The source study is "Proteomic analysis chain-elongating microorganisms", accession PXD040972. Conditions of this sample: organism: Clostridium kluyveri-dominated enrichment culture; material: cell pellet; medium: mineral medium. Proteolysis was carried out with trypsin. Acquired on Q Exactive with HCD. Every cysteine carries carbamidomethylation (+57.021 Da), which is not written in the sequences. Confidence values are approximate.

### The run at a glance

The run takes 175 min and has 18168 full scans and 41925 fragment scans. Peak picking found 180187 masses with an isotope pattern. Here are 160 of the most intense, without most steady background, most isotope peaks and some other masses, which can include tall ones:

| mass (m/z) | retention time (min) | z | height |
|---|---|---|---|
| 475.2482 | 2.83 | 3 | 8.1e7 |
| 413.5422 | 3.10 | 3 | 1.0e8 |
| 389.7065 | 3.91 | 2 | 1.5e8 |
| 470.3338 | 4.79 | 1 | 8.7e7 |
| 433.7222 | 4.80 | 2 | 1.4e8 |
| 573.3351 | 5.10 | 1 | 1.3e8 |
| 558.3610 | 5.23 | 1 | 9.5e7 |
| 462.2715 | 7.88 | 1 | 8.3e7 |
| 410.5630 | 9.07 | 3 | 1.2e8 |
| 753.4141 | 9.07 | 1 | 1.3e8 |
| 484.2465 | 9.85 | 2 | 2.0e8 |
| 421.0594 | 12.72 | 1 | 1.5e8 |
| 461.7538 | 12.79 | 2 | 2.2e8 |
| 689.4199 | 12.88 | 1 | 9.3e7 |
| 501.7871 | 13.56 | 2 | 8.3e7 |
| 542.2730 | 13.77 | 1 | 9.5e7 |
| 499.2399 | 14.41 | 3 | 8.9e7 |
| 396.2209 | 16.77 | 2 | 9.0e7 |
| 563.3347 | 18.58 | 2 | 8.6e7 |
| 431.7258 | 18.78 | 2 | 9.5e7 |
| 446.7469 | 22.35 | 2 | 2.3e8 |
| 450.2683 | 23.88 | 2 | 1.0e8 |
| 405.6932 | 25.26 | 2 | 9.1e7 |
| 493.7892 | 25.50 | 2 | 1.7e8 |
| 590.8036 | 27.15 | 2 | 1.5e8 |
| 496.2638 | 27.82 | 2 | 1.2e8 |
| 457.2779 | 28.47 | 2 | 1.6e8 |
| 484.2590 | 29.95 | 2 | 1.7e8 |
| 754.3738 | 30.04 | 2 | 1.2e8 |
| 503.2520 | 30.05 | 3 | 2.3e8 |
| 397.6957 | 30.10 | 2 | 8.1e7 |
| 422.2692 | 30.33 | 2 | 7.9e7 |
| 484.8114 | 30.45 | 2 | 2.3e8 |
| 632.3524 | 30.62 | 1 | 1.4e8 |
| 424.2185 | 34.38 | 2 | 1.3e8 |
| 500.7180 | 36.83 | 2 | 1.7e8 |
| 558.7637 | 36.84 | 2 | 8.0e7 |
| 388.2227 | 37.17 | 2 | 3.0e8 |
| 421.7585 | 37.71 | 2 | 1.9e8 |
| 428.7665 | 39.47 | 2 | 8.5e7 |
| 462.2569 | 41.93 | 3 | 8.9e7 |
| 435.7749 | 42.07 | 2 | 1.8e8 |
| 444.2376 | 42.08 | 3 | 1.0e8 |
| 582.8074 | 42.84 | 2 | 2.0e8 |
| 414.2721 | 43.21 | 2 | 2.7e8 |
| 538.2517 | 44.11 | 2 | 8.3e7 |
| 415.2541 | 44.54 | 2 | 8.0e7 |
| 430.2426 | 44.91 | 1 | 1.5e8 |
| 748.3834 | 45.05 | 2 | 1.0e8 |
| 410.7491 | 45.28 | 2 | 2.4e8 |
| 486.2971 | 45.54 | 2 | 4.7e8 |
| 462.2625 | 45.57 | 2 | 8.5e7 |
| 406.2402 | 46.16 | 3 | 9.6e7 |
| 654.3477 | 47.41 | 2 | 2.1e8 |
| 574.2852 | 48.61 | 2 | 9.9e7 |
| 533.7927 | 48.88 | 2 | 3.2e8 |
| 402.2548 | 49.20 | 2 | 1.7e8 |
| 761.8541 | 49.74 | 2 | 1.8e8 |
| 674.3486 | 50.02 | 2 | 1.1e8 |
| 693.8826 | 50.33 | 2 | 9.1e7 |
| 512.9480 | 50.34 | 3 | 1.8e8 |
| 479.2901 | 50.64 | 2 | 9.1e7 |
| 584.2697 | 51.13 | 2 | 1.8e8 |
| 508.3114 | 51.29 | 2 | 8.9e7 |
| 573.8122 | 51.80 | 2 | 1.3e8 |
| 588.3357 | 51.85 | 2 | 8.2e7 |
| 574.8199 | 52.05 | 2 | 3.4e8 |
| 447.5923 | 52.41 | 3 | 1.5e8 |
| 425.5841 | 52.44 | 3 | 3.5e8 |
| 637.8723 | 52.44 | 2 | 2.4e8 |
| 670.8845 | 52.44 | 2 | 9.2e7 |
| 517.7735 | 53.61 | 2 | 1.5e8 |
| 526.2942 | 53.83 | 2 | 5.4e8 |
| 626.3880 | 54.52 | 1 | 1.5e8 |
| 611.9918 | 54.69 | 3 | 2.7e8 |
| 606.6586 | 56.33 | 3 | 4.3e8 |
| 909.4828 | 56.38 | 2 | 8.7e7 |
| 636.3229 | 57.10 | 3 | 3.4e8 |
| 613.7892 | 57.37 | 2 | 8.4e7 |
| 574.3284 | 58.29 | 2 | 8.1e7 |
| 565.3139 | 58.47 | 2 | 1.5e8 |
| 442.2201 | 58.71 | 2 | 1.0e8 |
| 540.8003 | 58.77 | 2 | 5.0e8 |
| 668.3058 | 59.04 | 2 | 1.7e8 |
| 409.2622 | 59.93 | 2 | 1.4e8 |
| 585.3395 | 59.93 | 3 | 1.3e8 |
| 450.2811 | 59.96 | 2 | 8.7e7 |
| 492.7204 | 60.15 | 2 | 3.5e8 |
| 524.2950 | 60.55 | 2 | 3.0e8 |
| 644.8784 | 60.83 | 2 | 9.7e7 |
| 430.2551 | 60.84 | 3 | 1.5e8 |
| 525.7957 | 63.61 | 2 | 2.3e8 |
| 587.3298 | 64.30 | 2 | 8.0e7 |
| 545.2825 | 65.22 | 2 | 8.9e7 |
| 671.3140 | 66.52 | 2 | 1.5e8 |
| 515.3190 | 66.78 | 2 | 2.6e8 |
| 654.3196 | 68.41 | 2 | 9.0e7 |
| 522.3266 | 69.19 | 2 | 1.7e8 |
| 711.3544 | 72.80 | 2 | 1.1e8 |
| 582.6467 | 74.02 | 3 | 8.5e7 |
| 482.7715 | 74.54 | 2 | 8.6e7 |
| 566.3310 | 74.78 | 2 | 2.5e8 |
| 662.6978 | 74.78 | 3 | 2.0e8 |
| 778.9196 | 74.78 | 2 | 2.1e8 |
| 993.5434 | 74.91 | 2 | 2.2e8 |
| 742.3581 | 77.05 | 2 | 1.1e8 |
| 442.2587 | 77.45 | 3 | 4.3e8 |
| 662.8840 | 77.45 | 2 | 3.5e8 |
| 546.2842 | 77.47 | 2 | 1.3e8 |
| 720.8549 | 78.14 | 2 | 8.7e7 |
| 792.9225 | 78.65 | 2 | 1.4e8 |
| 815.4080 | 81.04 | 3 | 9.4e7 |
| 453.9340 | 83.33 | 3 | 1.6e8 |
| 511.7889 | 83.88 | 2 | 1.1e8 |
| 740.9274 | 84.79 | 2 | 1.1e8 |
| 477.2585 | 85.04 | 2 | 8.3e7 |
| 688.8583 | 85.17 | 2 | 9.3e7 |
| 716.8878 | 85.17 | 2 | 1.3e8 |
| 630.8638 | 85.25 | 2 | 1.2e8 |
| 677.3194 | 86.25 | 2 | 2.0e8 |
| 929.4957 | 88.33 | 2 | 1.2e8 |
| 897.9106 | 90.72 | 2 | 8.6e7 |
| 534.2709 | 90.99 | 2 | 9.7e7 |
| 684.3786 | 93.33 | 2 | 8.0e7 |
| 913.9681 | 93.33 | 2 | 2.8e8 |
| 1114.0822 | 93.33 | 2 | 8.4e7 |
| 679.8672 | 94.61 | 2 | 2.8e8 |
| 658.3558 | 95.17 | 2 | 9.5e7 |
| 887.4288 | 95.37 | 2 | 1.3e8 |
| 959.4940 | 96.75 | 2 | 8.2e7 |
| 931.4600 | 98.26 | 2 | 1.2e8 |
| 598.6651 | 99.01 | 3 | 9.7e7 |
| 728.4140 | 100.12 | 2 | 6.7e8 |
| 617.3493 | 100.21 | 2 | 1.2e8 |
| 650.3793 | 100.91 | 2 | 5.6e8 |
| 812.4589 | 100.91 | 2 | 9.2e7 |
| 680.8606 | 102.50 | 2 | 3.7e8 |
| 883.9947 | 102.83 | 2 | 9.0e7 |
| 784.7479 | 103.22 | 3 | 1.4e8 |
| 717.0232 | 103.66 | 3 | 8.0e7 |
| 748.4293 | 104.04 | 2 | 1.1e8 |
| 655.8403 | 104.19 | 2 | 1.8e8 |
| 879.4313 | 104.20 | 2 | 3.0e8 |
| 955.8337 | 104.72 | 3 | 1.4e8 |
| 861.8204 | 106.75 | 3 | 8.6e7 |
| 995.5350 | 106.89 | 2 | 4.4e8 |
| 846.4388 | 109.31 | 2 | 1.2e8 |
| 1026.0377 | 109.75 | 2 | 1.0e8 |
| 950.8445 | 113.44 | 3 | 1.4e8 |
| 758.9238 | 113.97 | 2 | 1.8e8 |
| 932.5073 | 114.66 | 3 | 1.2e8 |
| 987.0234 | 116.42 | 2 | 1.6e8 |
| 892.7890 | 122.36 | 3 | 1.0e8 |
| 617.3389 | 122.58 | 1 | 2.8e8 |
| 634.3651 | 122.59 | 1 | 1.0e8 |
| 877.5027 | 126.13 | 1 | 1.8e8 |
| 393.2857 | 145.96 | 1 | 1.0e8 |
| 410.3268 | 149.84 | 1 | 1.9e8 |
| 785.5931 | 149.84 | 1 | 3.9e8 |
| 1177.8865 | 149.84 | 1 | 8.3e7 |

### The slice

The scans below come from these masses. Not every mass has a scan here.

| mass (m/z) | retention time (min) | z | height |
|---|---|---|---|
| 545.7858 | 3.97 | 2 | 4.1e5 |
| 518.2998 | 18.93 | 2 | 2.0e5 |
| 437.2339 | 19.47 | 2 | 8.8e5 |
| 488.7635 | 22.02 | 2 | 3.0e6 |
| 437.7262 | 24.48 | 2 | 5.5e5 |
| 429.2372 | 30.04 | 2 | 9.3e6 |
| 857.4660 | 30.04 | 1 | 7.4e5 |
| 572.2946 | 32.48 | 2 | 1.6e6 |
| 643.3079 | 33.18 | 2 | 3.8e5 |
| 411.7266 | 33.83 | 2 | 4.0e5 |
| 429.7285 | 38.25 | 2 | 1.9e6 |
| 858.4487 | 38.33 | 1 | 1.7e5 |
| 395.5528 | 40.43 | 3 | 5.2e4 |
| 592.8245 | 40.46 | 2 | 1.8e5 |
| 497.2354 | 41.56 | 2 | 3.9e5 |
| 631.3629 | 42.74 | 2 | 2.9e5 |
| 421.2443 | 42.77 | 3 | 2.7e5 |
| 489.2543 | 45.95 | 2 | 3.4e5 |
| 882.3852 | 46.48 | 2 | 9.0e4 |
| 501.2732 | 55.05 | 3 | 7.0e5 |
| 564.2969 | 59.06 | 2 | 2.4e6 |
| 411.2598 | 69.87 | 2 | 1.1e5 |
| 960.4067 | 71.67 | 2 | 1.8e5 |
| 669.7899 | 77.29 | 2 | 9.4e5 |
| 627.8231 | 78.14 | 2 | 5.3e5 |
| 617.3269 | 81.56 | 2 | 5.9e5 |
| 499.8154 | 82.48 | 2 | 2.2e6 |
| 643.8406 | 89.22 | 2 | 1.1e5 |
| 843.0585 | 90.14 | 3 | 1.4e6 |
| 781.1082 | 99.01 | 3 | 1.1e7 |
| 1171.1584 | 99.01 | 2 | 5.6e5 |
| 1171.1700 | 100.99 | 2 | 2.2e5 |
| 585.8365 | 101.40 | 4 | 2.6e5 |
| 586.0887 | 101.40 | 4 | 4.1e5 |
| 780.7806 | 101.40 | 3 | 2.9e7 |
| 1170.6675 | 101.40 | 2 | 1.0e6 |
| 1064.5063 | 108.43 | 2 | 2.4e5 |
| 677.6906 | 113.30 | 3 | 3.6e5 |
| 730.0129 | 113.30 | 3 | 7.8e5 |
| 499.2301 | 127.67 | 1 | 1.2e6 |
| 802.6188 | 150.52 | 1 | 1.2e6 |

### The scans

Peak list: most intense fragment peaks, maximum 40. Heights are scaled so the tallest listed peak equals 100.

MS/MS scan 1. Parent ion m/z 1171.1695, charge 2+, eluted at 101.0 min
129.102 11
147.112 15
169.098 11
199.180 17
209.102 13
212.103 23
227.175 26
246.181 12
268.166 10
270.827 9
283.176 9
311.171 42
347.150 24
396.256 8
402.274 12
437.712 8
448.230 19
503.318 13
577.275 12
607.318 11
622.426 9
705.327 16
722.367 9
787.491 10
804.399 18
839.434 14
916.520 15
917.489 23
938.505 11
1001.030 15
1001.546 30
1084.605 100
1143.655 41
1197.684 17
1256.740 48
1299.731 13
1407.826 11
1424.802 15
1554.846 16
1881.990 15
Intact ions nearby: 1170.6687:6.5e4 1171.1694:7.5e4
Assignments: 147.112 (y1 +K) | 246.181 (y2 +V) | 402.274 (y4 +GV) | 503.318 (y5 +T) | 1084.605 (y11) | 1197.684 (y12 +I) | 1001.030 (y19 2+) | 227.175 (b2 +LL) | 787.491 (b7) | 916.520 (b8 +E) | 1143.655 (b10 +QV) | 1256.740 (b11 +I) | 1424.802 (b13 +PA) | 129.102 (y1-H2O) | 1407.826 (b13-NH3) | 199.180 (a2) | 169.098 (int. PA) | 212.103 (int. PN) | 268.166 (int. PAV) | 311.171 (int. PNV) | 448.230 (int. PNVH) | 577.275 (int. PNVHE) | 705.327 (int. PNVHEQ)
Peptide: LLLPNVHEQVIPAVNEATGVVK with an M+1 precursor
Conf.: 99%

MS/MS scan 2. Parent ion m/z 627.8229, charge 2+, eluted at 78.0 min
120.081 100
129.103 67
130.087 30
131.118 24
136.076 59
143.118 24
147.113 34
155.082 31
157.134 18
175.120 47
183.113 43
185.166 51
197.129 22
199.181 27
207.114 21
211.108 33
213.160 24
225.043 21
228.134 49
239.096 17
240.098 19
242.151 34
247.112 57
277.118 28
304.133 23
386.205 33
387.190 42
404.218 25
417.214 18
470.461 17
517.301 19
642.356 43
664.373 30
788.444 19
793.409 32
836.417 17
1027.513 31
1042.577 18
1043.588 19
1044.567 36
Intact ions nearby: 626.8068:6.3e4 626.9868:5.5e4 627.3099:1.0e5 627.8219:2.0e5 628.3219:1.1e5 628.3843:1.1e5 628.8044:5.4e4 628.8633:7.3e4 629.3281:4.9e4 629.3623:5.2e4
Assignments: 147.113 (y1 +K) | 404.218 (y3 +QE) | 517.301 (y4 +I) | 664.373 (y5 +F) | 793.409 (y6 +E) | 1027.513 (y8 +SF) | 228.134 (b2 +LN) | 129.103 (y1-H2O) | 130.087 (y1-NH3) | 386.205 (y3-H2O) | 387.190 (y3-NH3) | 211.108 (b2-NH3) | 120.081 (F immonium)
Peptide: LNSFEFIQEK
Conf.: 99%

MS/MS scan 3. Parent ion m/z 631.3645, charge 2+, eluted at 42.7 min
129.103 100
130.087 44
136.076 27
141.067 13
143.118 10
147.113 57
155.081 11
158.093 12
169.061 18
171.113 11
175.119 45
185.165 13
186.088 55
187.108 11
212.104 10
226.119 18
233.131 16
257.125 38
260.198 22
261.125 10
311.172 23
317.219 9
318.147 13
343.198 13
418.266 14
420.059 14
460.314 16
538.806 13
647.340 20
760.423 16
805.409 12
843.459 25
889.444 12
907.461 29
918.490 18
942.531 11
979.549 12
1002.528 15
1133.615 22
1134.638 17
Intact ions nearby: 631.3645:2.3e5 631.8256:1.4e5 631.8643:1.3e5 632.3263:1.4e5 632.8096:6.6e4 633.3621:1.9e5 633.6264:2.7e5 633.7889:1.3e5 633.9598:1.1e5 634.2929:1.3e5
Assignments: 147.113 (y1 +K) | 260.198 (y2 +L) | 460.314 (y4 +SL) | 979.549 (y8) | 538.806 (y9 2+ +P) | 1133.615 (y10 +G) | 889.444 (b8) | 1002.528 (b9 +L) | 129.103 (y1-H2O) | 130.087 (y1-NH3) | 318.147 (int. GPY) | 136.076 (Y immonium)
Peptide: KGPYVQESLLK
Conf.: 90%

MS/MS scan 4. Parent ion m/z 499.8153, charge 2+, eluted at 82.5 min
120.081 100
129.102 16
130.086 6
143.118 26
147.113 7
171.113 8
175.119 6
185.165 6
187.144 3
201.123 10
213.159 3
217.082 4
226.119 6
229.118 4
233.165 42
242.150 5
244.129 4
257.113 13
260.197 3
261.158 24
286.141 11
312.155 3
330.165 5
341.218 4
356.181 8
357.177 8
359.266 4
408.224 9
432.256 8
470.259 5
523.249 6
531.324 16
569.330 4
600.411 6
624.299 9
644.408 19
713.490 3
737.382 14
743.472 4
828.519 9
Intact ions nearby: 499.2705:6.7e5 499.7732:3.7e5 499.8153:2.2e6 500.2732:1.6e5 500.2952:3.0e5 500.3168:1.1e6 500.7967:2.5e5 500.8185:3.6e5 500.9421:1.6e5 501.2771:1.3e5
Assignments: 147.113 (y1 +K) | 260.197 (y2 +I) | 359.266 (y3 +V) | 600.411 (y6 +GAI) | 713.490 (y7 +L) | 828.519 (y8 +D) | 171.113 (b2 +AV) | 286.141 (b3 +D) | 129.102 (y1-H2O) | 130.086 (y1-NH3) | 143.118 (a2)
Peptide: AVDLGAIVIK
Conf.: 99%

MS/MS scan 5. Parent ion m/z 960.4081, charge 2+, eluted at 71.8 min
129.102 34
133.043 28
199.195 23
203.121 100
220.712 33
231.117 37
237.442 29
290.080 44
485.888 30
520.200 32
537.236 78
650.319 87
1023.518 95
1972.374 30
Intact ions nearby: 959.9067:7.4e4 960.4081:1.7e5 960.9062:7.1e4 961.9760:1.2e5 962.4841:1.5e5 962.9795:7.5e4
Assignments: 537.236 (y4) | 650.319 (y5 +L) | 1023.518 (y8 +PYI) | 231.117 (b2 +MV) | 129.102 (y1-H2O) | 520.200 (y4-NH3) | 203.121 (a2) | 290.080 (int. CE) | 133.043 (C(cam) immonium)
Peptide: MVCEM[Oxidation]DNPYILCTEK with an M+1 precursor
Conf.: 90%

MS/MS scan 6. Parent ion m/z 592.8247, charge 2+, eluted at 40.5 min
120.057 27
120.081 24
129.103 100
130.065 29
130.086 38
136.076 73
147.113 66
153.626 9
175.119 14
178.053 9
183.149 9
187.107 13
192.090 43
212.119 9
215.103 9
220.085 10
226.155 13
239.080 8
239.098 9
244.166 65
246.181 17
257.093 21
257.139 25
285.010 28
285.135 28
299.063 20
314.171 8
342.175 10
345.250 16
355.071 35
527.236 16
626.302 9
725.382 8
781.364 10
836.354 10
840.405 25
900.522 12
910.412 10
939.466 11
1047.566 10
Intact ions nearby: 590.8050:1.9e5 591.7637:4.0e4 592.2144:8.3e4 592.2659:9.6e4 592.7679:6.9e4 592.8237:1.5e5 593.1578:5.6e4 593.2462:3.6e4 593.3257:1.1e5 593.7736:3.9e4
Assignments: 147.113 (y1 +K) | 246.181 (y2 +V) | 345.250 (y3 +V) | 900.522 (y8) | 1047.566 (y9 +F) | 285.135 (b2 +HF) | 527.236 (b4 +NQ) | 626.302 (b5 +V) | 725.382 (b6 +V) | 840.405 (b7 +D) | 939.466 (b8 +V) | 129.103 (y1-H2O) | 130.086 (y1-NH3) | 257.139 (a2) | 314.171 (int. VVD) | 342.175 (int. NQV) | 120.081 (F immonium)
Peptide: HFNQVVDVVK
Conf.: 99%

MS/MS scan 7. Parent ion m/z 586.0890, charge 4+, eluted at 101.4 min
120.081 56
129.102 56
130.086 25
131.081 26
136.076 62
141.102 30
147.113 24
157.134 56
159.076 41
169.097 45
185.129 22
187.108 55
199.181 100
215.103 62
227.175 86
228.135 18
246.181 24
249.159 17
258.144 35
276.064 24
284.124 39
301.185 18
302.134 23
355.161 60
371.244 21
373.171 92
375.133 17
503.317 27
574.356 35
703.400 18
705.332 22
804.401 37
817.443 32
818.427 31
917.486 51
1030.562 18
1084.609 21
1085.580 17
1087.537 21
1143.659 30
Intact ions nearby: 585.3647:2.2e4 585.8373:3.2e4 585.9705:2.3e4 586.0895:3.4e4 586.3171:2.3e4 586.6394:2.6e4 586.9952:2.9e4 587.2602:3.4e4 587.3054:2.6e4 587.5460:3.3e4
Assignments: 147.113 (y1 +K) | 246.181 (y2 +V) | 503.317 (y5 +TGV) | 574.356 (y6 +A) | 703.400 (y7 +E) | 817.443 (y8 +N) | 1084.609 (y11 +PAV) | 227.175 (b2 +LL) | 1143.659 (b10) | 129.102 (y1-H2O) | 130.086 (y1-NH3) | 199.181 (a2) | 258.144 (int. TGV) | 284.124 (int. EAT-H2O) | 302.134 (int. EAT) | 705.332 (int. PNVHEQ)
Peptide: LLLPNVHEQVIPAVNEATGVVK with an M+1 precursor
Conf.: 80%
Other contenders: LLLPNVHEQVIPAVN[Deamidated]EATGVVK (confidence 5%)

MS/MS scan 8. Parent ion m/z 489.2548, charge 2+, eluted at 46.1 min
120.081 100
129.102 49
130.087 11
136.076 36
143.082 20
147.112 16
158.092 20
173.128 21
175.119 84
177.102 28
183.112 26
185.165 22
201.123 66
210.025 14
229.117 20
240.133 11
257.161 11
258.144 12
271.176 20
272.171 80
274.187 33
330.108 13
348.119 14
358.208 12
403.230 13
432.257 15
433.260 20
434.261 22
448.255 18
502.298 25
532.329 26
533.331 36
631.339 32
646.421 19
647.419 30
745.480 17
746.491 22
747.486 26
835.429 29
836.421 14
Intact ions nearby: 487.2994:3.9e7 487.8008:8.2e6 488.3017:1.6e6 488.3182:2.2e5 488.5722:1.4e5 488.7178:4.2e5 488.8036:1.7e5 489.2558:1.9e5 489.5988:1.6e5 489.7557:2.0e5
Assignments: 175.119 (y1 +R) | 274.187 (y2 +V) | 403.230 (y3 +E) | 502.298 (y4 +V) | 631.339 (y5 +E) | 835.429 (y7 +GF) | 143.082 (b2 +AA) | 158.092 (y1-NH3) | 257.161 (y2-NH3) | 120.081 (F immonium)
Peptide: AAGFEVEVR
Conf.: 99%

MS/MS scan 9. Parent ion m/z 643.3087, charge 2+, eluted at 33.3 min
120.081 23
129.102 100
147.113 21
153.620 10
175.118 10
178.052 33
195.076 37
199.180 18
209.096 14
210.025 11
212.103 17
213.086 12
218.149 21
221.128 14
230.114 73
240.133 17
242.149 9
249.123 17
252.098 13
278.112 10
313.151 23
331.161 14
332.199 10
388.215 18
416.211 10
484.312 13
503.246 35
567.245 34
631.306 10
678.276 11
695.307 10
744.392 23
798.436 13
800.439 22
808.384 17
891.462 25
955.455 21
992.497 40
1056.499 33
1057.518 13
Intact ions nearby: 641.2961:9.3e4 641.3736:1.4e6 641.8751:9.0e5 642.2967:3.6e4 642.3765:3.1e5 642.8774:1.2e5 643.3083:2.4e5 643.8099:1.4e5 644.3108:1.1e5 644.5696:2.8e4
Assignments: 147.113 (y1 +K) | 218.149 (y2 +A) | 567.245 (y5 +SM[Oxidation]D) | 695.307 (y6 +Q) | 808.384 (y7 +L) | 955.455 (y8 +F) | 1056.499 (y9 +T) | 230.114 (b2 +TQ) | 331.161 (b3 +T) | 129.102 (y1-H2O) | 416.211 (y4-CH4SO) | 503.246 (y5-CH4SO) | 631.306 (y6-CH4SO) | 678.276 (y6-NH3) | 744.392 (y7-CH4SO) | 891.462 (y8-CH4SO) | 212.103 (b2-H2O) | 213.086 (b2-NH3) | 313.151 (b3-H2O) | 120.081 (F immonium)
Peptide: TQTFLQSM[Oxidation]DAK
Conf.: 99%

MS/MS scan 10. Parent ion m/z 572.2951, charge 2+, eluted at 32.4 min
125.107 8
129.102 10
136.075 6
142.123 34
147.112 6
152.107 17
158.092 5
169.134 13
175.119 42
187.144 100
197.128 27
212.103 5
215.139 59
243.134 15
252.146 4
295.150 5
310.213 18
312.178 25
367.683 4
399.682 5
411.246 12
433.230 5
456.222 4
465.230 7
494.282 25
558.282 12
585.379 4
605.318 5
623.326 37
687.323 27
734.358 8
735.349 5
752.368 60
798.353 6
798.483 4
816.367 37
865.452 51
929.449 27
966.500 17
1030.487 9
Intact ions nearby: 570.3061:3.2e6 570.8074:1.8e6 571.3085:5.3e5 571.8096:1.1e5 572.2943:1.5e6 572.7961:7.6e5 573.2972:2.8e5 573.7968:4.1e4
Assignments: 175.119 (y1 +R) | 312.178 (y2 +H) | 411.246 (y3 +V) | 558.282 (y4 +M[Oxidation]) | 687.323 (y5 +E) | 816.367 (y6 +E) | 929.449 (y7 +I) | 465.230 (y7 2+) | 215.139 (b2 +LT) | 158.092 (y1-NH3) | 295.150 (y2-NH3) | 494.282 (y4-CH4SO) | 623.326 (y5-CH4SO) | 752.368 (y6-CH4SO) | 798.353 (y6-H2O) | 399.682 (y6-H2O 2+) | 865.452 (y7-CH4SO) | 433.230 (y7-CH4SO 2+) | 456.222 (y7-H2O 2+) | 966.500 (y8-CH4SO) | 197.128 (b2-H2O) | 310.213 (b3-H2O) | 187.144 (a2) | 243.134 (int. IE)
Peptide: LTIEEM[Oxidation]VHR
Conf.: 99%

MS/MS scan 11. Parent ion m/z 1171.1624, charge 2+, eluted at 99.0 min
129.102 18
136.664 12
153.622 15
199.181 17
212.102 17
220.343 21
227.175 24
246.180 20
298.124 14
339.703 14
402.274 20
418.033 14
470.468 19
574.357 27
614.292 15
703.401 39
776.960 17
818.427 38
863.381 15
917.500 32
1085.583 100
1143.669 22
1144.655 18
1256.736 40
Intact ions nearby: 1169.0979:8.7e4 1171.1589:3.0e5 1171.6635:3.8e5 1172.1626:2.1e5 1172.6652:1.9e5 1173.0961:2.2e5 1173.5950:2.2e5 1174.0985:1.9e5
Assignments: 246.180 (y2 +VK) | 402.274 (y4 +GV) | 574.357 (y6 +AT) | 703.401 (y7 +E) | 818.427 (y8 +N[Deamidated]) | 917.500 (y9 +V) | 1085.583 (y11 +PA) | 227.175 (b2 +LL) | 1143.669 (b10) | 1256.736 (b11 +I) | 129.102 (y1-H2O) | 199.181 (a2) | 212.102 (int. PN)
Peptide: LLLPNVHEQVIPAVN[Deamidated]EATGVVK
Conf.: 90%

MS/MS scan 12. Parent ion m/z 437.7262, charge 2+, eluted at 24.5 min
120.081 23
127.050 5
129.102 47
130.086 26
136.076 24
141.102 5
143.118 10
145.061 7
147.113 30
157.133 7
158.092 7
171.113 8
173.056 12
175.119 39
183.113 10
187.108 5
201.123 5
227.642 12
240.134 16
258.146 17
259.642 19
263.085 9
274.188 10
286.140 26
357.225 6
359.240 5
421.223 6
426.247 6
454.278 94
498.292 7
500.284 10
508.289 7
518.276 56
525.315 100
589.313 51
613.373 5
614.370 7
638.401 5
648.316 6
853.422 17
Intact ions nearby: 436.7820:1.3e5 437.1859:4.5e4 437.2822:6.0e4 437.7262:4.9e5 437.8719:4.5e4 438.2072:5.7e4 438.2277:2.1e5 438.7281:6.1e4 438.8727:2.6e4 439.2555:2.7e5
Assignments: 175.119 (y1 +R) | 274.188 (y2 +V) | 421.223 (y3 +M[Oxidation]) | 518.276 (y4 +P) | 259.642 (y4 2+) | 589.313 (y5 +A) | 173.056 (b2 +N[Deamidated]G) | 286.140 (b3 +I) | 158.092 (y1-NH3) | 357.225 (y3-CH4SO) | 454.278 (y4-CH4SO) | 227.642 (y4-CH4SO 2+) | 525.315 (y5-CH4SO) | 638.401 (y6-CH4SO) | 145.061 (a2) | 258.146 (a3)
Peptide: N[Deamidated]GIAPM[Oxidation]VR
Conf.: 98%

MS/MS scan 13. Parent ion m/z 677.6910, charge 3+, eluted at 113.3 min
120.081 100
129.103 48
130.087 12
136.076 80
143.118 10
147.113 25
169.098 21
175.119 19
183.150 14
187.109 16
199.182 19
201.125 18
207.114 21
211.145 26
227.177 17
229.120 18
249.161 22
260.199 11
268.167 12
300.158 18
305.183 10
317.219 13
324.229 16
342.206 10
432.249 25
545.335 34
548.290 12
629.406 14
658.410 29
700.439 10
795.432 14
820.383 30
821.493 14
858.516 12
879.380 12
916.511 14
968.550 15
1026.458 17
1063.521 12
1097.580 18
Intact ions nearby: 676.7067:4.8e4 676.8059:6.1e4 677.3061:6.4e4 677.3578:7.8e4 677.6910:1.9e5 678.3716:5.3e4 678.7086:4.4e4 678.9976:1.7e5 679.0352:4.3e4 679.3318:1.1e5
Assignments: 147.113 (y1 +K) | 317.219 (y3 +AV) | 432.249 (y4 +D) | 545.335 (y5 +L) | 658.410 (y6 +I) | 968.550 (y8 +FY) | 1097.580 (y9 +E) | 820.383 (b7) | 129.103 (y1-H2O) | 130.087 (y1-NH3) | 199.182 (int. IL-CO) | 201.125 (int. DI-CO) | 227.177 (int. IL) | 229.120 (int. DI) | 300.158 (int. IAD) | 342.206 (int. ILD) | 120.081 (F immonium) | 136.076 (Y immonium)
Peptide: KYIADNDIEFYILDAVK with an M+1 precursor
Conf.: 99%

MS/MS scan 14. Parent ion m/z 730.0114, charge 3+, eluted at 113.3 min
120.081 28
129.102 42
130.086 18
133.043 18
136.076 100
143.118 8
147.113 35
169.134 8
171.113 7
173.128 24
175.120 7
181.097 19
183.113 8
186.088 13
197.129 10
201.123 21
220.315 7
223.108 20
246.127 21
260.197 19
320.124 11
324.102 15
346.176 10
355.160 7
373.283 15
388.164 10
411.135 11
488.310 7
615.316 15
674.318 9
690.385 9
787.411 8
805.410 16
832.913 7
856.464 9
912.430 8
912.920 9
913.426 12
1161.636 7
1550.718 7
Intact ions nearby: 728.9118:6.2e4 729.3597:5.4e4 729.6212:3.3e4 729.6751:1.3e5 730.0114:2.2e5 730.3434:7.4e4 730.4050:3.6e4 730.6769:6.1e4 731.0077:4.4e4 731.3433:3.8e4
Assignments: 147.113 (y1 +K) | 260.197 (y2 +L) | 373.283 (y3 +L) | 488.310 (y4 +D) | 690.385 (y6 +AM) | 805.410 (y7 +D) | 1161.636 (y10 +DLK) | 1550.718 (y13 +NCD) | 912.430 (y15 2+ +CL) | 201.123 (b2 +IS) | 129.102 (y1-H2O) | 130.086 (y1-NH3) | 787.411 (y7-H2O) | 183.113 (b2-H2O) | 346.176 (b3-H2O) | 173.128 (a2) | 324.102 (int. YC) | 388.164 (int. CLN) | 411.135 (int. SYC) | 133.043 (C(cam) immonium) | 136.076 (Y immonium)
Peptide: ISYCLNCDDLKDAMDLLK with an M+1 precursor
Conf.: 99%

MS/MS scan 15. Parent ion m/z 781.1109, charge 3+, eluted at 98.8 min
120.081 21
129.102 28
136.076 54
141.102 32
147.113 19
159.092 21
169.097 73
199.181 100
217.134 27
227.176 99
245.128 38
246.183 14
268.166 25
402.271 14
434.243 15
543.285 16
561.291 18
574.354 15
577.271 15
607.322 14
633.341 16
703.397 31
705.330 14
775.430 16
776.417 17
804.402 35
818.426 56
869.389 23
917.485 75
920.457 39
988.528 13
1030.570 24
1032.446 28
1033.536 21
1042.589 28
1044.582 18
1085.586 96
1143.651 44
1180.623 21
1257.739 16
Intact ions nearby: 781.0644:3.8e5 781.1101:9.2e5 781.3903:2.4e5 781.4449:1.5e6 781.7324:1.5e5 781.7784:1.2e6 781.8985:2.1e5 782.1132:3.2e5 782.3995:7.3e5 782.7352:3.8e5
Same neutral mass as scan 11, in a different charge state and at about the same time. Shared peaks include scan 11's b10, y2, y4, y6, y7, y8, y9 and y11.
Assignments: 147.113 (y1 +K) | 246.183 (y2 +V) | 402.271 (y4 +GV) | 574.354 (y6 +AT) | 703.397 (y7 +E) | 818.426 (y8 +N[Deamidated]) | 917.485 (y9 +V) | 988.528 (y10 +A) | 1085.586 (y11 +P) | 227.176 (b2 +LL) | 1044.582 (b9) | 1143.651 (b10 +V) | 129.102 (y1-H2O) | 199.181 (a2) | 775.430 (precursor-NH3 3+) | 141.102 (int. PA-CO) | 169.097 (int. PA) | 268.166 (int. PAV) | 577.271 (int. PNVHE) | 705.330 (int. PNVHEQ)
Peptide: LLLPNVHEQVIPAVN[Deamidated]EATGVVK
Conf.: 99%

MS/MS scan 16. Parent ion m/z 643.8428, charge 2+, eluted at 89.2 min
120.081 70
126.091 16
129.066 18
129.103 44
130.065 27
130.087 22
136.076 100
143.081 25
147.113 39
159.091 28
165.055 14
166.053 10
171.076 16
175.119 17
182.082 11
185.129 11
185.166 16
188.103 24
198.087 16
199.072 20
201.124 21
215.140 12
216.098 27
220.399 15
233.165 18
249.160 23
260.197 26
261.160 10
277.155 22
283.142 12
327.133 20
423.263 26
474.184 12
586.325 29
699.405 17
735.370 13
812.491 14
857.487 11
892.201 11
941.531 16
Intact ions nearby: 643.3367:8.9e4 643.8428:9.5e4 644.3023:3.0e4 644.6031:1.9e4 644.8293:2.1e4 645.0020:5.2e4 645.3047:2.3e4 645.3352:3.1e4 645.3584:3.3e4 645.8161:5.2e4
Assignments: 147.113 (y1 +K) | 260.197 (y2 +L) | 423.263 (y3 +Y) | 586.325 (y4 +Y) | 699.405 (y5 +I) | 812.491 (y6 +I) | 941.531 (y7 +E) | 216.098 (b2 +NT) | 474.184 (b4 +EE) | 129.103 (y1-H2O) | 130.087 (y1-NH3) | 198.087 (b2-H2O) | 199.072 (b2-NH3) | 327.133 (b3-H2O) | 188.103 (a2) | 249.160 (int. IY-CO) | 277.155 (int. IY) | 136.076 (Y immonium)
Peptide: NTEEIIYYLK with an M+1 precursor
Conf.: 90%

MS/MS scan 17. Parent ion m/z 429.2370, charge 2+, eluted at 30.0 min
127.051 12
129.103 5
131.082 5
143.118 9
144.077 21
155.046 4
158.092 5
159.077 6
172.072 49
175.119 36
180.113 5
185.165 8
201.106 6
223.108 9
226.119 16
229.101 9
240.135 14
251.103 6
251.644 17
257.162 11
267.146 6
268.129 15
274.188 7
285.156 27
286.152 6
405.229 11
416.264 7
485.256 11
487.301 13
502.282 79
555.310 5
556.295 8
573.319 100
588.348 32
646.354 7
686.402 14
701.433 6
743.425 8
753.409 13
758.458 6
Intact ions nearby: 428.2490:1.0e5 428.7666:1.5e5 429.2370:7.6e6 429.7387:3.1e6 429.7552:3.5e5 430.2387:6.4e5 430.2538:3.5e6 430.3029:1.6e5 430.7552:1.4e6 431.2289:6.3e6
Assignments: 175.119 (y1 +R) | 274.188 (y2 +V) | 405.229 (y3 +M) | 502.282 (y4 +P) | 251.644 (y4 2+) | 573.319 (y5 +A) | 686.402 (y6 +I) | 743.425 (y7 +G) | 172.072 (b2 +NG) | 285.156 (b3 +I) | 158.092 (y1-NH3) | 485.256 (y4-NH3) | 556.295 (y5-NH3) | 155.046 (b2-NH3) | 267.146 (b3-H2O) | 268.129 (b3-NH3) | 144.077 (a2) | 257.162 (a3) | 201.106 (int. PM-CO) | 229.101 (int. PM)
Peptide: NGIAPMVR
Conf.: 99%

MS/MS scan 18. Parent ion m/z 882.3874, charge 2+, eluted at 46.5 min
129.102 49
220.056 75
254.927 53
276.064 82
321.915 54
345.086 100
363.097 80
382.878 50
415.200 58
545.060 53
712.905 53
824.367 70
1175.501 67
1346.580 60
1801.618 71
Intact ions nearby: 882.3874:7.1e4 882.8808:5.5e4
Assignments: 1175.501 (y12) | 276.064 (b2 +CD) | 363.097 (b3 +S) | 129.102 (y1-H2O) | 345.086 (b3-H2O)
Peptide: CDSIITLGGGSSHDCGK
Conf.: 40%
Other contenders: CDSLITLGGGSSHDCGK (confidence 20%)

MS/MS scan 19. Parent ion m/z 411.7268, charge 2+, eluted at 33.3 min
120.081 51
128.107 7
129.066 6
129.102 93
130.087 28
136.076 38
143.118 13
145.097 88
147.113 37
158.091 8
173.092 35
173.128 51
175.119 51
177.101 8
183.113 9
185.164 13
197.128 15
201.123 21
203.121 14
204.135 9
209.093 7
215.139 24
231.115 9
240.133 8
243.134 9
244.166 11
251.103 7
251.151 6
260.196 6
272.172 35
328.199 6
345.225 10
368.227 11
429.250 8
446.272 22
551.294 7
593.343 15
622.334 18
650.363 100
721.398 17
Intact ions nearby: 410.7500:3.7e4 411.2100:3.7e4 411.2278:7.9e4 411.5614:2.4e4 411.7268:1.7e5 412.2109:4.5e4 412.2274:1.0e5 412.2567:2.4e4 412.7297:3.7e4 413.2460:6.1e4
Assignments: 175.119 (y1 +R) | 345.225 (y3 +GL) | 446.272 (y4 +T) | 593.343 (y5 +F) | 650.363 (y6 +G) | 721.398 (y7 +A) | 173.092 (b2 +TA) | 158.091 (y1-NH3) | 328.199 (y3-NH3) | 429.250 (y4-NH3) | 145.097 (a2) | 129.066 (int. AG) | 120.081 (F immonium)
Peptide: TAGFTGLR
Conf.: 99%

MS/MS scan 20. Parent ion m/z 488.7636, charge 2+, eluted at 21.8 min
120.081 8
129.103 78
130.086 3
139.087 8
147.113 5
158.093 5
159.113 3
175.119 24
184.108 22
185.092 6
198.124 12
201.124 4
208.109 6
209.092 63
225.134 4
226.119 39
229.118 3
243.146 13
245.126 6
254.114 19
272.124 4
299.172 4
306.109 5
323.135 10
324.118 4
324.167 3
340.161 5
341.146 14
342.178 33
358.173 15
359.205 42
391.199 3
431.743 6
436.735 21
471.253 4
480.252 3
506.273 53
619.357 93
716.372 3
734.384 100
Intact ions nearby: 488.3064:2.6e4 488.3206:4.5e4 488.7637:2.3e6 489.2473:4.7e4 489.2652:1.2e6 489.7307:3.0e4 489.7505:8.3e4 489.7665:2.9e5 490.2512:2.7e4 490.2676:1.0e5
Assignments: 175.119 (y1 +R) | 359.205 (y3 +PS) | 506.273 (y4 +F) | 619.357 (y5 +I) | 734.384 (y6 +D) | 431.743 (y7 2+ +K) | 243.146 (b2 +NK) | 358.173 (b3 +D) | 471.253 (b4 +I) | 158.093 (y1-NH3) | 245.126 (y2-NH3) | 342.178 (y3-NH3) | 716.372 (y6-H2O) | 225.134 (b2-H2O) | 226.119 (b2-NH3) | 340.161 (b3-H2O) | 341.146 (b3-NH3) | 480.252 (precursor-NH3 2+) | 185.092 (int. PS) | 201.124 (int. DI-CO) | 229.118 (int. DI) | 120.081 (F immonium)
Peptide: NKDIFPSR
Conf.: 99%

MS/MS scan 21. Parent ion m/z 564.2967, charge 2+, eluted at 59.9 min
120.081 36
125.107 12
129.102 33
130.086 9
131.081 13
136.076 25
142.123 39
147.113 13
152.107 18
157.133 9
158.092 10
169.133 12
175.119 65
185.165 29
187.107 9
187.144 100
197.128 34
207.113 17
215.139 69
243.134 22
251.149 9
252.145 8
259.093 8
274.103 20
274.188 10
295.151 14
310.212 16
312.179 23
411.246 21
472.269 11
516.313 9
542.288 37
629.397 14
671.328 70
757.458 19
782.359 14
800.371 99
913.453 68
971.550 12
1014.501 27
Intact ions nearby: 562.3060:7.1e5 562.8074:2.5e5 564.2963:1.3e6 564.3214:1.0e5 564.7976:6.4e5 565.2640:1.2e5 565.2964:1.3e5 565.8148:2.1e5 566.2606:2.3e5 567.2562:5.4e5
Against scan 10, this peptide measures about 16.00 Da lighter. Shared peaks include scan 10's b2, y1, y2 and y3. Shifted by that mass: scan 10's y4 to 542.288, y5 to 671.328, y6 to 800.371, y7 to 913.453.
Assignments: 175.119 (y1 +R) | 312.179 (y2 +H) | 411.246 (y3 +V) | 542.288 (y4 +M) | 671.328 (y5 +E) | 800.371 (y6 +E) | 913.453 (y7 +I) | 1014.501 (y8 +T) | 215.139 (b2 +LT) | 158.092 (y1-NH3) | 295.151 (y2-NH3) | 782.359 (y6-H2O) | 197.128 (b2-H2O) | 310.212 (b3-H2O) | 187.144 (a2) | 243.134 (int. IE) | 259.093 (int. EE)
Peptide: LTIEEMVHR
Conf.: 99%

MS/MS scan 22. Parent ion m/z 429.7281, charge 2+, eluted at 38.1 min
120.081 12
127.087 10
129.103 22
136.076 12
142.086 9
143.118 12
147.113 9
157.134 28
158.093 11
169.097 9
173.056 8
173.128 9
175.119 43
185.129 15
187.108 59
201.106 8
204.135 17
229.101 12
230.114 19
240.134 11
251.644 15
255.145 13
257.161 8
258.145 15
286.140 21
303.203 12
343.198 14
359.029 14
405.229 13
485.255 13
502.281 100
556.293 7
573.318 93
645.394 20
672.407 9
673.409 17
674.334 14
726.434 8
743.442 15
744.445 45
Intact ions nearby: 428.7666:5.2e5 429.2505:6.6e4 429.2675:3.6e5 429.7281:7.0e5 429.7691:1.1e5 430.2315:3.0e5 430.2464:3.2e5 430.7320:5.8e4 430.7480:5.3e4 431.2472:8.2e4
Relative to scan 17, this peptide measures about 0.98 Da heavier. Recurring here: scan 17's y1, y3, y4, y4 2+ and y5. Shifted by that mass: scan 17's b2 to 173.056, b3 to 286.140.
Assignments: 175.119 (y1 +R) | 405.229 (y3 +MV) | 502.281 (y4 +P) | 251.644 (y4 2+) | 573.318 (y5 +A) | 173.056 (b2 +N[Deamidated]G) | 286.140 (b3 +I) | 158.093 (y1-NH3) | 257.161 (y2-NH3) | 485.255 (y4-NH3) | 556.293 (y5-NH3) | 258.145 (a3) | 157.134 (int. IA-CO) | 169.097 (int. AP) | 185.129 (int. IA) | 201.106 (int. PM-CO) | 229.101 (int. PM)
Peptide: N[Deamidated]GIAPMVR
Conf.: 98%

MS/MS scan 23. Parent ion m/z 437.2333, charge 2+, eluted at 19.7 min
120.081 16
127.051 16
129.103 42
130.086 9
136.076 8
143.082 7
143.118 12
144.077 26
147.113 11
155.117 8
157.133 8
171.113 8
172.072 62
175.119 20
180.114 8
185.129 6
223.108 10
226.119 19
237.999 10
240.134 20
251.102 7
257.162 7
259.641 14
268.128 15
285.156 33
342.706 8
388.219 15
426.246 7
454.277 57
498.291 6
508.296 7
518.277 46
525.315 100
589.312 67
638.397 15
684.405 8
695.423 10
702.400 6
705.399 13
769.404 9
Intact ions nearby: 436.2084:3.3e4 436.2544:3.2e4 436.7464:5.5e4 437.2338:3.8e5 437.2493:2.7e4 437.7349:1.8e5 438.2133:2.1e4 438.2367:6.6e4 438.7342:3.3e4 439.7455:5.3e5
Relative to scan 12, this peptide measures about 0.99 Da lighter. The peaks in common include scan 12's y1, y4, y4 2+ and y5. Moved by the same mass: that scan's b2 to 172.072, b3 to 285.156.
Assignments: 175.119 (y1 +R) | 518.277 (y4 +PM[Oxidation]V) | 259.641 (y4 2+) | 589.312 (y5 +A) | 702.400 (y6 +I) | 172.072 (b2 +NG) | 285.156 (b3 +I) | 454.277 (y4-CH4SO) | 525.315 (y5-CH4SO) | 638.397 (y6-CH4SO) | 695.423 (y7-CH4SO) | 268.128 (b3-NH3) | 144.077 (a2) | 257.162 (a3)
Peptide: NGIAPM[Oxidation]VR
Conf.: 98%

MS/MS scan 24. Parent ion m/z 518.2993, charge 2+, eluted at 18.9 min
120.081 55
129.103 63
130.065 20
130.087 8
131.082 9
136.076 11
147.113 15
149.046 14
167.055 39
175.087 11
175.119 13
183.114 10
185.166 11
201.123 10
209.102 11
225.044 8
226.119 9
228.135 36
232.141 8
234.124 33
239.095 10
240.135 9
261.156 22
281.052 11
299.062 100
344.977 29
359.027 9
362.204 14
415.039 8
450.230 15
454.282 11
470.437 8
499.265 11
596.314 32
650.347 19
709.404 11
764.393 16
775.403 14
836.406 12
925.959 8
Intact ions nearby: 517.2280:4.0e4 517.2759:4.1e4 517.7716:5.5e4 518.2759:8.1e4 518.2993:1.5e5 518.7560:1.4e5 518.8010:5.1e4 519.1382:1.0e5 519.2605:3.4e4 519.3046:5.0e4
Assignments: 147.113 (y1 +K) | 362.204 (y4 +GTG) | 499.265 (y5 +H) | 596.314 (y6 +P) | 709.404 (y7 +L) | 228.135 (b3 +GAV) | 129.103 (y1-H2O) | 130.087 (y1-NH3)
Peptide: GAVVLPHGTGK
Conf.: 95%

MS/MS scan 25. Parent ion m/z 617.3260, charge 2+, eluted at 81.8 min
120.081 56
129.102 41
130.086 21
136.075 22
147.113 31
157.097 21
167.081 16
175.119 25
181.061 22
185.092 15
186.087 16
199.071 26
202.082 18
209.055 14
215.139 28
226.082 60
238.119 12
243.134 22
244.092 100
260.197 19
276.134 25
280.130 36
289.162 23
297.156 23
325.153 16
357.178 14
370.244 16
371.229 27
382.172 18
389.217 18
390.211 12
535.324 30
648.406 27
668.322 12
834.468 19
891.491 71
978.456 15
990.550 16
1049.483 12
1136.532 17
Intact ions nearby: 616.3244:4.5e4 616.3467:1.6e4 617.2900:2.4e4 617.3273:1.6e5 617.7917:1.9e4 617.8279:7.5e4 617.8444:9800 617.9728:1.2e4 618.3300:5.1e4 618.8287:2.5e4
Assignments: 147.113 (y1 +K) | 260.197 (y2 +I) | 535.324 (y4 +FQ) | 648.406 (y5 +L) | 834.468 (y7 +GE) | 891.491 (y8 +G) | 990.550 (y9 +V) | 244.092 (b2 +EN) | 129.102 (y1-H2O) | 130.086 (y1-NH3) | 370.244 (y3-H2O) | 371.229 (y3-NH3) | 226.082 (b2-H2O) | 325.153 (b3-H2O) | 382.172 (b4-H2O) | 157.097 (int. VG) | 215.139 (int. EL-CO) | 243.134 (int. EL) | 276.134 (int. FQ) | 357.178 (int. GGEL) | 389.217 (int. LFQ) | 120.081 (F immonium)
Peptide: ENVGGELFQIK
Conf.: 99%

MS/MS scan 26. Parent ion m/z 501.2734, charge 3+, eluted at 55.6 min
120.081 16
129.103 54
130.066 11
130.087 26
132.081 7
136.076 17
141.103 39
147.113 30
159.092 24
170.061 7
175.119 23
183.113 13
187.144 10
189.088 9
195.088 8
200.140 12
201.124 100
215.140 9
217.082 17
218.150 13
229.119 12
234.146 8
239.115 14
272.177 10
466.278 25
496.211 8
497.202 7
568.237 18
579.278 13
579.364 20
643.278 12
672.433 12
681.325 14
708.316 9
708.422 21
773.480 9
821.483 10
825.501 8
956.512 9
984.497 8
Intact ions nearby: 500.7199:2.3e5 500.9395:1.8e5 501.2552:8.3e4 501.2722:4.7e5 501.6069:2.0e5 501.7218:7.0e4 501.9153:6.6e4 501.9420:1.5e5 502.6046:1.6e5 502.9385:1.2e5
Assignments: 175.119 (y1 +R) | 466.278 (y3 +YK) | 579.364 (y4 +I) | 821.483 (y6 +LE) | 239.115 (b2 +TH) | 497.202 (b4 +EE) | 568.237 (b5 +A) | 681.325 (b6 +L) | 136.076 (Y immonium)
Peptide: THEEALLEIYKR
Conf.: 99%

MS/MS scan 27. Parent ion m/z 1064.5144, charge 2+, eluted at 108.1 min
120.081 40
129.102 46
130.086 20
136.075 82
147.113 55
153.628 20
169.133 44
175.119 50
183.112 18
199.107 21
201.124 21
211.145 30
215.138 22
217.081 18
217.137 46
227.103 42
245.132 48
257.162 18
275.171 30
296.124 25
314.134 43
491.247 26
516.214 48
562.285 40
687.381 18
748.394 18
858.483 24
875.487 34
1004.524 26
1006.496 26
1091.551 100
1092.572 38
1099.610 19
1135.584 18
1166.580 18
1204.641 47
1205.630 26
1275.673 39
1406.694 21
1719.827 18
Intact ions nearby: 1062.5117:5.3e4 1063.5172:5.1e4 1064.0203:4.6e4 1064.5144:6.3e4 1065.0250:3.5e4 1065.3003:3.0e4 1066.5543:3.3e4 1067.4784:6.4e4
Assignments: 147.113 (y1 +K) | 275.171 (y3 +GA) | 491.247 (y5 +SE) | 562.285 (y6 +A) | 875.487 (y9 +TLV) | 1004.524 (y10 +E) | 1091.551 (y11 +S) | 1204.641 (y12 +I) | 1275.673 (y13 +A) | 1406.694 (y14 +M) | 1719.827 (y17 +PES) | 245.132 (b2 +LM) | 129.102 (y1-H2O) | 130.086 (y1-NH3) | 201.124 (y2-NH3) | 257.162 (y3-H2O) | 217.137 (a2) | 199.107 (int. PE-CO) | 215.138 (int. TL) | 217.081 (int. ES) | 227.103 (int. PE) | 296.124 (int. PES-H2O) | 314.134 (int. PES) | 516.214 (int. PESMA) | 136.075 (Y immonium)
Peptide: LMYPESMAISETLVASEGAK with an M+1 precursor
Conf.: 90%

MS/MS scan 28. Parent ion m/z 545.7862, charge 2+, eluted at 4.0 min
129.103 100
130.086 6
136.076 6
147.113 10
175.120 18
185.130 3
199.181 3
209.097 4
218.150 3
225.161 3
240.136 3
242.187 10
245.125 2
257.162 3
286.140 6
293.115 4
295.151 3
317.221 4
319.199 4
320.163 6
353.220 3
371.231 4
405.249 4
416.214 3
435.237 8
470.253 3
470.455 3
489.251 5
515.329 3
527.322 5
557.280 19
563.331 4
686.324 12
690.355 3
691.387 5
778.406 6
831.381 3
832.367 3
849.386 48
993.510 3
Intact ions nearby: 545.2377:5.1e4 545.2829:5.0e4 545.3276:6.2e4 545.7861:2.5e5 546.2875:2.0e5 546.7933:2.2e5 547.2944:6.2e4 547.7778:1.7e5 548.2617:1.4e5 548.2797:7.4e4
Assignments: 175.120 (y1 +R) | 470.253 (y4 +GTH) | 557.280 (y5 +S) | 686.324 (y6 +E) | 849.386 (y7 +Y) | 242.187 (b2 +LK) | 405.249 (b3 +Y) | 295.151 (y2-NH3) | 831.381 (y7-H2O) | 832.367 (y7-NH3) | 225.161 (b2-NH3) | 136.076 (Y immonium)
Peptide: LKYESGTHR
Conf.: 98%

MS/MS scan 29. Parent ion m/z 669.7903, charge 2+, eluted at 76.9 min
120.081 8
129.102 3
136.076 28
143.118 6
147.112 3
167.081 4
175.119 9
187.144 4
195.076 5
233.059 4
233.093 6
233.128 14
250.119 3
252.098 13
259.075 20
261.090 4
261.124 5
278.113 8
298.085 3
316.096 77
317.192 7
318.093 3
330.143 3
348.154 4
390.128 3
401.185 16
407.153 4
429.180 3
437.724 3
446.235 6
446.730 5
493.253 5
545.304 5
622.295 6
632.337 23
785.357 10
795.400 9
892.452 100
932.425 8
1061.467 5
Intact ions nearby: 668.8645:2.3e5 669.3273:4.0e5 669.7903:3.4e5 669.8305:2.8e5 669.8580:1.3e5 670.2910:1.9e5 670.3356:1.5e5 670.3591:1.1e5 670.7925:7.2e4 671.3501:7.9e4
Assignments: 175.119 (y1 +R) | 493.253 (y4 +NFG) | 622.295 (y5 +E) | 785.357 (y6 +Y) | 932.425 (y7 +F) | 1061.467 (y8 +E) | 278.113 (b2 +YN) | 407.153 (b3 +E) | 261.090 (b2-NH3) | 390.128 (b3-NH3) | 250.119 (a2) | 120.081 (F immonium) | 136.076 (Y immonium)
Peptide: YNEFYENFGR
Conf.: 99%

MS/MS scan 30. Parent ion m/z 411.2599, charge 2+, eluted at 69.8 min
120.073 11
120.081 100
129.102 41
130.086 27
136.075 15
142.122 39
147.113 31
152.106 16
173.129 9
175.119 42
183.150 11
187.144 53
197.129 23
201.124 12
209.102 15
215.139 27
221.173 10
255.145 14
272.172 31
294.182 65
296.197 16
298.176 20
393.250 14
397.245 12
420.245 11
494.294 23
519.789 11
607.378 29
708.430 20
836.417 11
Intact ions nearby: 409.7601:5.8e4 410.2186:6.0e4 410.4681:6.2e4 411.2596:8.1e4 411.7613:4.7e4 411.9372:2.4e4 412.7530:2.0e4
Assignments: 147.113 (y1 +K) | 294.182 (y2 +F) | 393.250 (y3 +V) | 494.294 (y4 +T) | 607.378 (y5 +L) | 708.430 (y6 +T) | 215.139 (b2 +LT) | 129.102 (y1-H2O) | 130.086 (y1-NH3) | 197.129 (b2-H2O) | 187.144 (a2) | 173.129 (int. TV-CO) | 201.124 (int. TV) | 120.081 (F immonium)
Peptide: LTLTVFK
Conf.: 99%

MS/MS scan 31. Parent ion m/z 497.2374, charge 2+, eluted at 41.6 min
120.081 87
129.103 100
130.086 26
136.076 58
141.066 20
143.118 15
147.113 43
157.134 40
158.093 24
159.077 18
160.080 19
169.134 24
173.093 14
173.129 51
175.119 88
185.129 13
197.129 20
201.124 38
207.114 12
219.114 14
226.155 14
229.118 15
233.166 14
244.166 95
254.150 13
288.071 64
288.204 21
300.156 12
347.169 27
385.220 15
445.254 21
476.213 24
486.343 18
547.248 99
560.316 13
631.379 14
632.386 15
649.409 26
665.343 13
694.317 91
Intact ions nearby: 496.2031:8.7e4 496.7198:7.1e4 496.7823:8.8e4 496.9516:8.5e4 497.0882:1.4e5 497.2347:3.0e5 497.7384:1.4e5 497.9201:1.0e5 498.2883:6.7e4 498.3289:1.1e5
Assignments: 175.119 (y1 +R) | 347.169 (y3 +GD) | 476.213 (y4 +E) | 547.248 (y5 +A) | 694.317 (y6 +F) | 300.156 (b3 +ADI) | 158.093 (y1-NH3) | 159.077 (a2) | 120.081 (F immonium)
Peptide: ADIFAEGDR
Conf.: 80%

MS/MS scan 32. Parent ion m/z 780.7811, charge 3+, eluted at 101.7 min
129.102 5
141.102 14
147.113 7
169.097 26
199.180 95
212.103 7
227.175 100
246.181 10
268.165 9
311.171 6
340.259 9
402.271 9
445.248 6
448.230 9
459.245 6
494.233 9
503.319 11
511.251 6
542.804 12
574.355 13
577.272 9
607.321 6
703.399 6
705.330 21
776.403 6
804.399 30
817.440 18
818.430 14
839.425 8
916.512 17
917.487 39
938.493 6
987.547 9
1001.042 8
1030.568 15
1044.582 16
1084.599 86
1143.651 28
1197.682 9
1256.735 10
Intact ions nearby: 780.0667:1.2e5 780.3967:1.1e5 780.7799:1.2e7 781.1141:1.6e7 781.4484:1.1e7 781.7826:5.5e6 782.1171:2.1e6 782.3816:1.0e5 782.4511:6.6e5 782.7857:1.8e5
Compared with scan 11, the neutral mass is about 0.99 Da lighter. Shared peaks include scan 11's b2, b10, b11, y2, y4, y6 and y7. Moved by the same mass: that scan's y8 to 817.440, y11 to 1084.599.
Assignments: 147.113 (y1 +K) | 246.181 (y2 +V) | 402.271 (y4 +GV) | 503.319 (y5 +T) | 574.355 (y6 +A) | 703.399 (y7 +E) | 817.440 (y8 +N) | 987.547 (y10 +AV) | 1084.599 (y11 +P) | 542.804 (y11 2+) | 1197.682 (y12 +I) | 1001.042 (y19 2+) | 227.175 (b2 +LL) | 340.259 (b3 +L) | 1044.582 (b9) | 1143.651 (b10 +V) | 1256.735 (b11 +I) | 129.102 (y1-H2O) | 199.180 (a2) | 141.102 (int. PA-CO) | 169.097 (int. PA) | 212.103 (int. PN) | 268.165 (int. PAV) | 311.171 (int. PNV) | 448.230 (int. PNVH) | 494.233 (int. VHEQ) | 511.251 (int. PAVNE) | 577.272 (int. PNVHE) | 705.330 (int. PNVHEQ)
Peptide: LLLPNVHEQVIPAVNEATGVVK
Conf.: 99%

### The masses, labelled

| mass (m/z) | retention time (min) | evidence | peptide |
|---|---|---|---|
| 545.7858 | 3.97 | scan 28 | LKYESGTHR |
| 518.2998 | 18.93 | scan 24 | GAVVLPHGTGK |
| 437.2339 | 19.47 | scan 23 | NGIAPM[Oxidation]VR |
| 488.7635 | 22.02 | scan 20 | NKDIFPSR |
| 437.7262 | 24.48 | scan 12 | N[Deamidated]GIAPM[Oxidation]VR |
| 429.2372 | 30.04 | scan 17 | NGIAPMVR |
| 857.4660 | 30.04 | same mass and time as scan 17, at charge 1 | NGIAPMVR |
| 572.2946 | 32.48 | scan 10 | LTIEEM[Oxidation]VHR |
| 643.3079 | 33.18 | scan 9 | TQTFLQSM[Oxidation]DAK |
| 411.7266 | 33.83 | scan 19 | TAGFTGLR |
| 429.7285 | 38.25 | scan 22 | N[Deamidated]GIAPMVR |
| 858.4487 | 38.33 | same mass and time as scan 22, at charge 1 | N[Deamidated]GIAPMVR |
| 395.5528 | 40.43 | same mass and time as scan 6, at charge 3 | HFNQVVDVVK |
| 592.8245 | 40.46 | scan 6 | HFNQVVDVVK |
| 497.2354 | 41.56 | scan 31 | ADIFAEGDR (uncertain) |
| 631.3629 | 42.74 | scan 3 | KGPYVQESLLK |
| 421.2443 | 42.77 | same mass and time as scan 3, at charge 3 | KGPYVQESLLK |
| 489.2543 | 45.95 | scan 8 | AAGFEVEVR |
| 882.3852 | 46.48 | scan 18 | CDSIITLGGGSSHDCGK (only a guess) |
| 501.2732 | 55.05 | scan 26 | THEEALLEIYKR |
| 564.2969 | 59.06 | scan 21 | LTIEEMVHR |
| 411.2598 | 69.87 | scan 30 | LTLTVFK |
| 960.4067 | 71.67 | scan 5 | MVCEM[Oxidation]DNPYILCTEK with an M+1 precursor |
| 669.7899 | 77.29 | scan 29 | YNEFYENFGR |
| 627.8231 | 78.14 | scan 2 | LNSFEFIQEK |
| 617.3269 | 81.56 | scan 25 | ENVGGELFQIK |
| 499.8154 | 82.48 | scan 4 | AVDLGAIVIK |
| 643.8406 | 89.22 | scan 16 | NTEEIIYYLK with an M+1 precursor |
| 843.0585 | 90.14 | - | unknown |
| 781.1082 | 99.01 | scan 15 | LLLPNVHEQVIPAVN[Deamidated]EATGVVK |
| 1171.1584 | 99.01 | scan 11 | LLLPNVHEQVIPAVN[Deamidated]EATGVVK |
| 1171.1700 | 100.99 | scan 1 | LLLPNVHEQVIPAVNEATGVVK with an M+1 precursor |
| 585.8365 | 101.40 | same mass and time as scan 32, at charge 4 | LLLPNVHEQVIPAVNEATGVVK |
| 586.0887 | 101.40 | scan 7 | LLLPNVHEQVIPAVNEATGVVK with an M+1 precursor (uncertain) |
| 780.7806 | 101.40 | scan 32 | LLLPNVHEQVIPAVNEATGVVK |
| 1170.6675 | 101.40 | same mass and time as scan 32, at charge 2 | LLLPNVHEQVIPAVNEATGVVK |
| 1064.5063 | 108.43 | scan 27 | LMYPESMAISETLVASEGAK with an M+1 precursor |
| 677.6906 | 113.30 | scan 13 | KYIADNDIEFYILDAVK with an M+1 precursor |
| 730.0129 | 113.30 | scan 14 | ISYCLNCDDLKDAMDLLK with an M+1 precursor |
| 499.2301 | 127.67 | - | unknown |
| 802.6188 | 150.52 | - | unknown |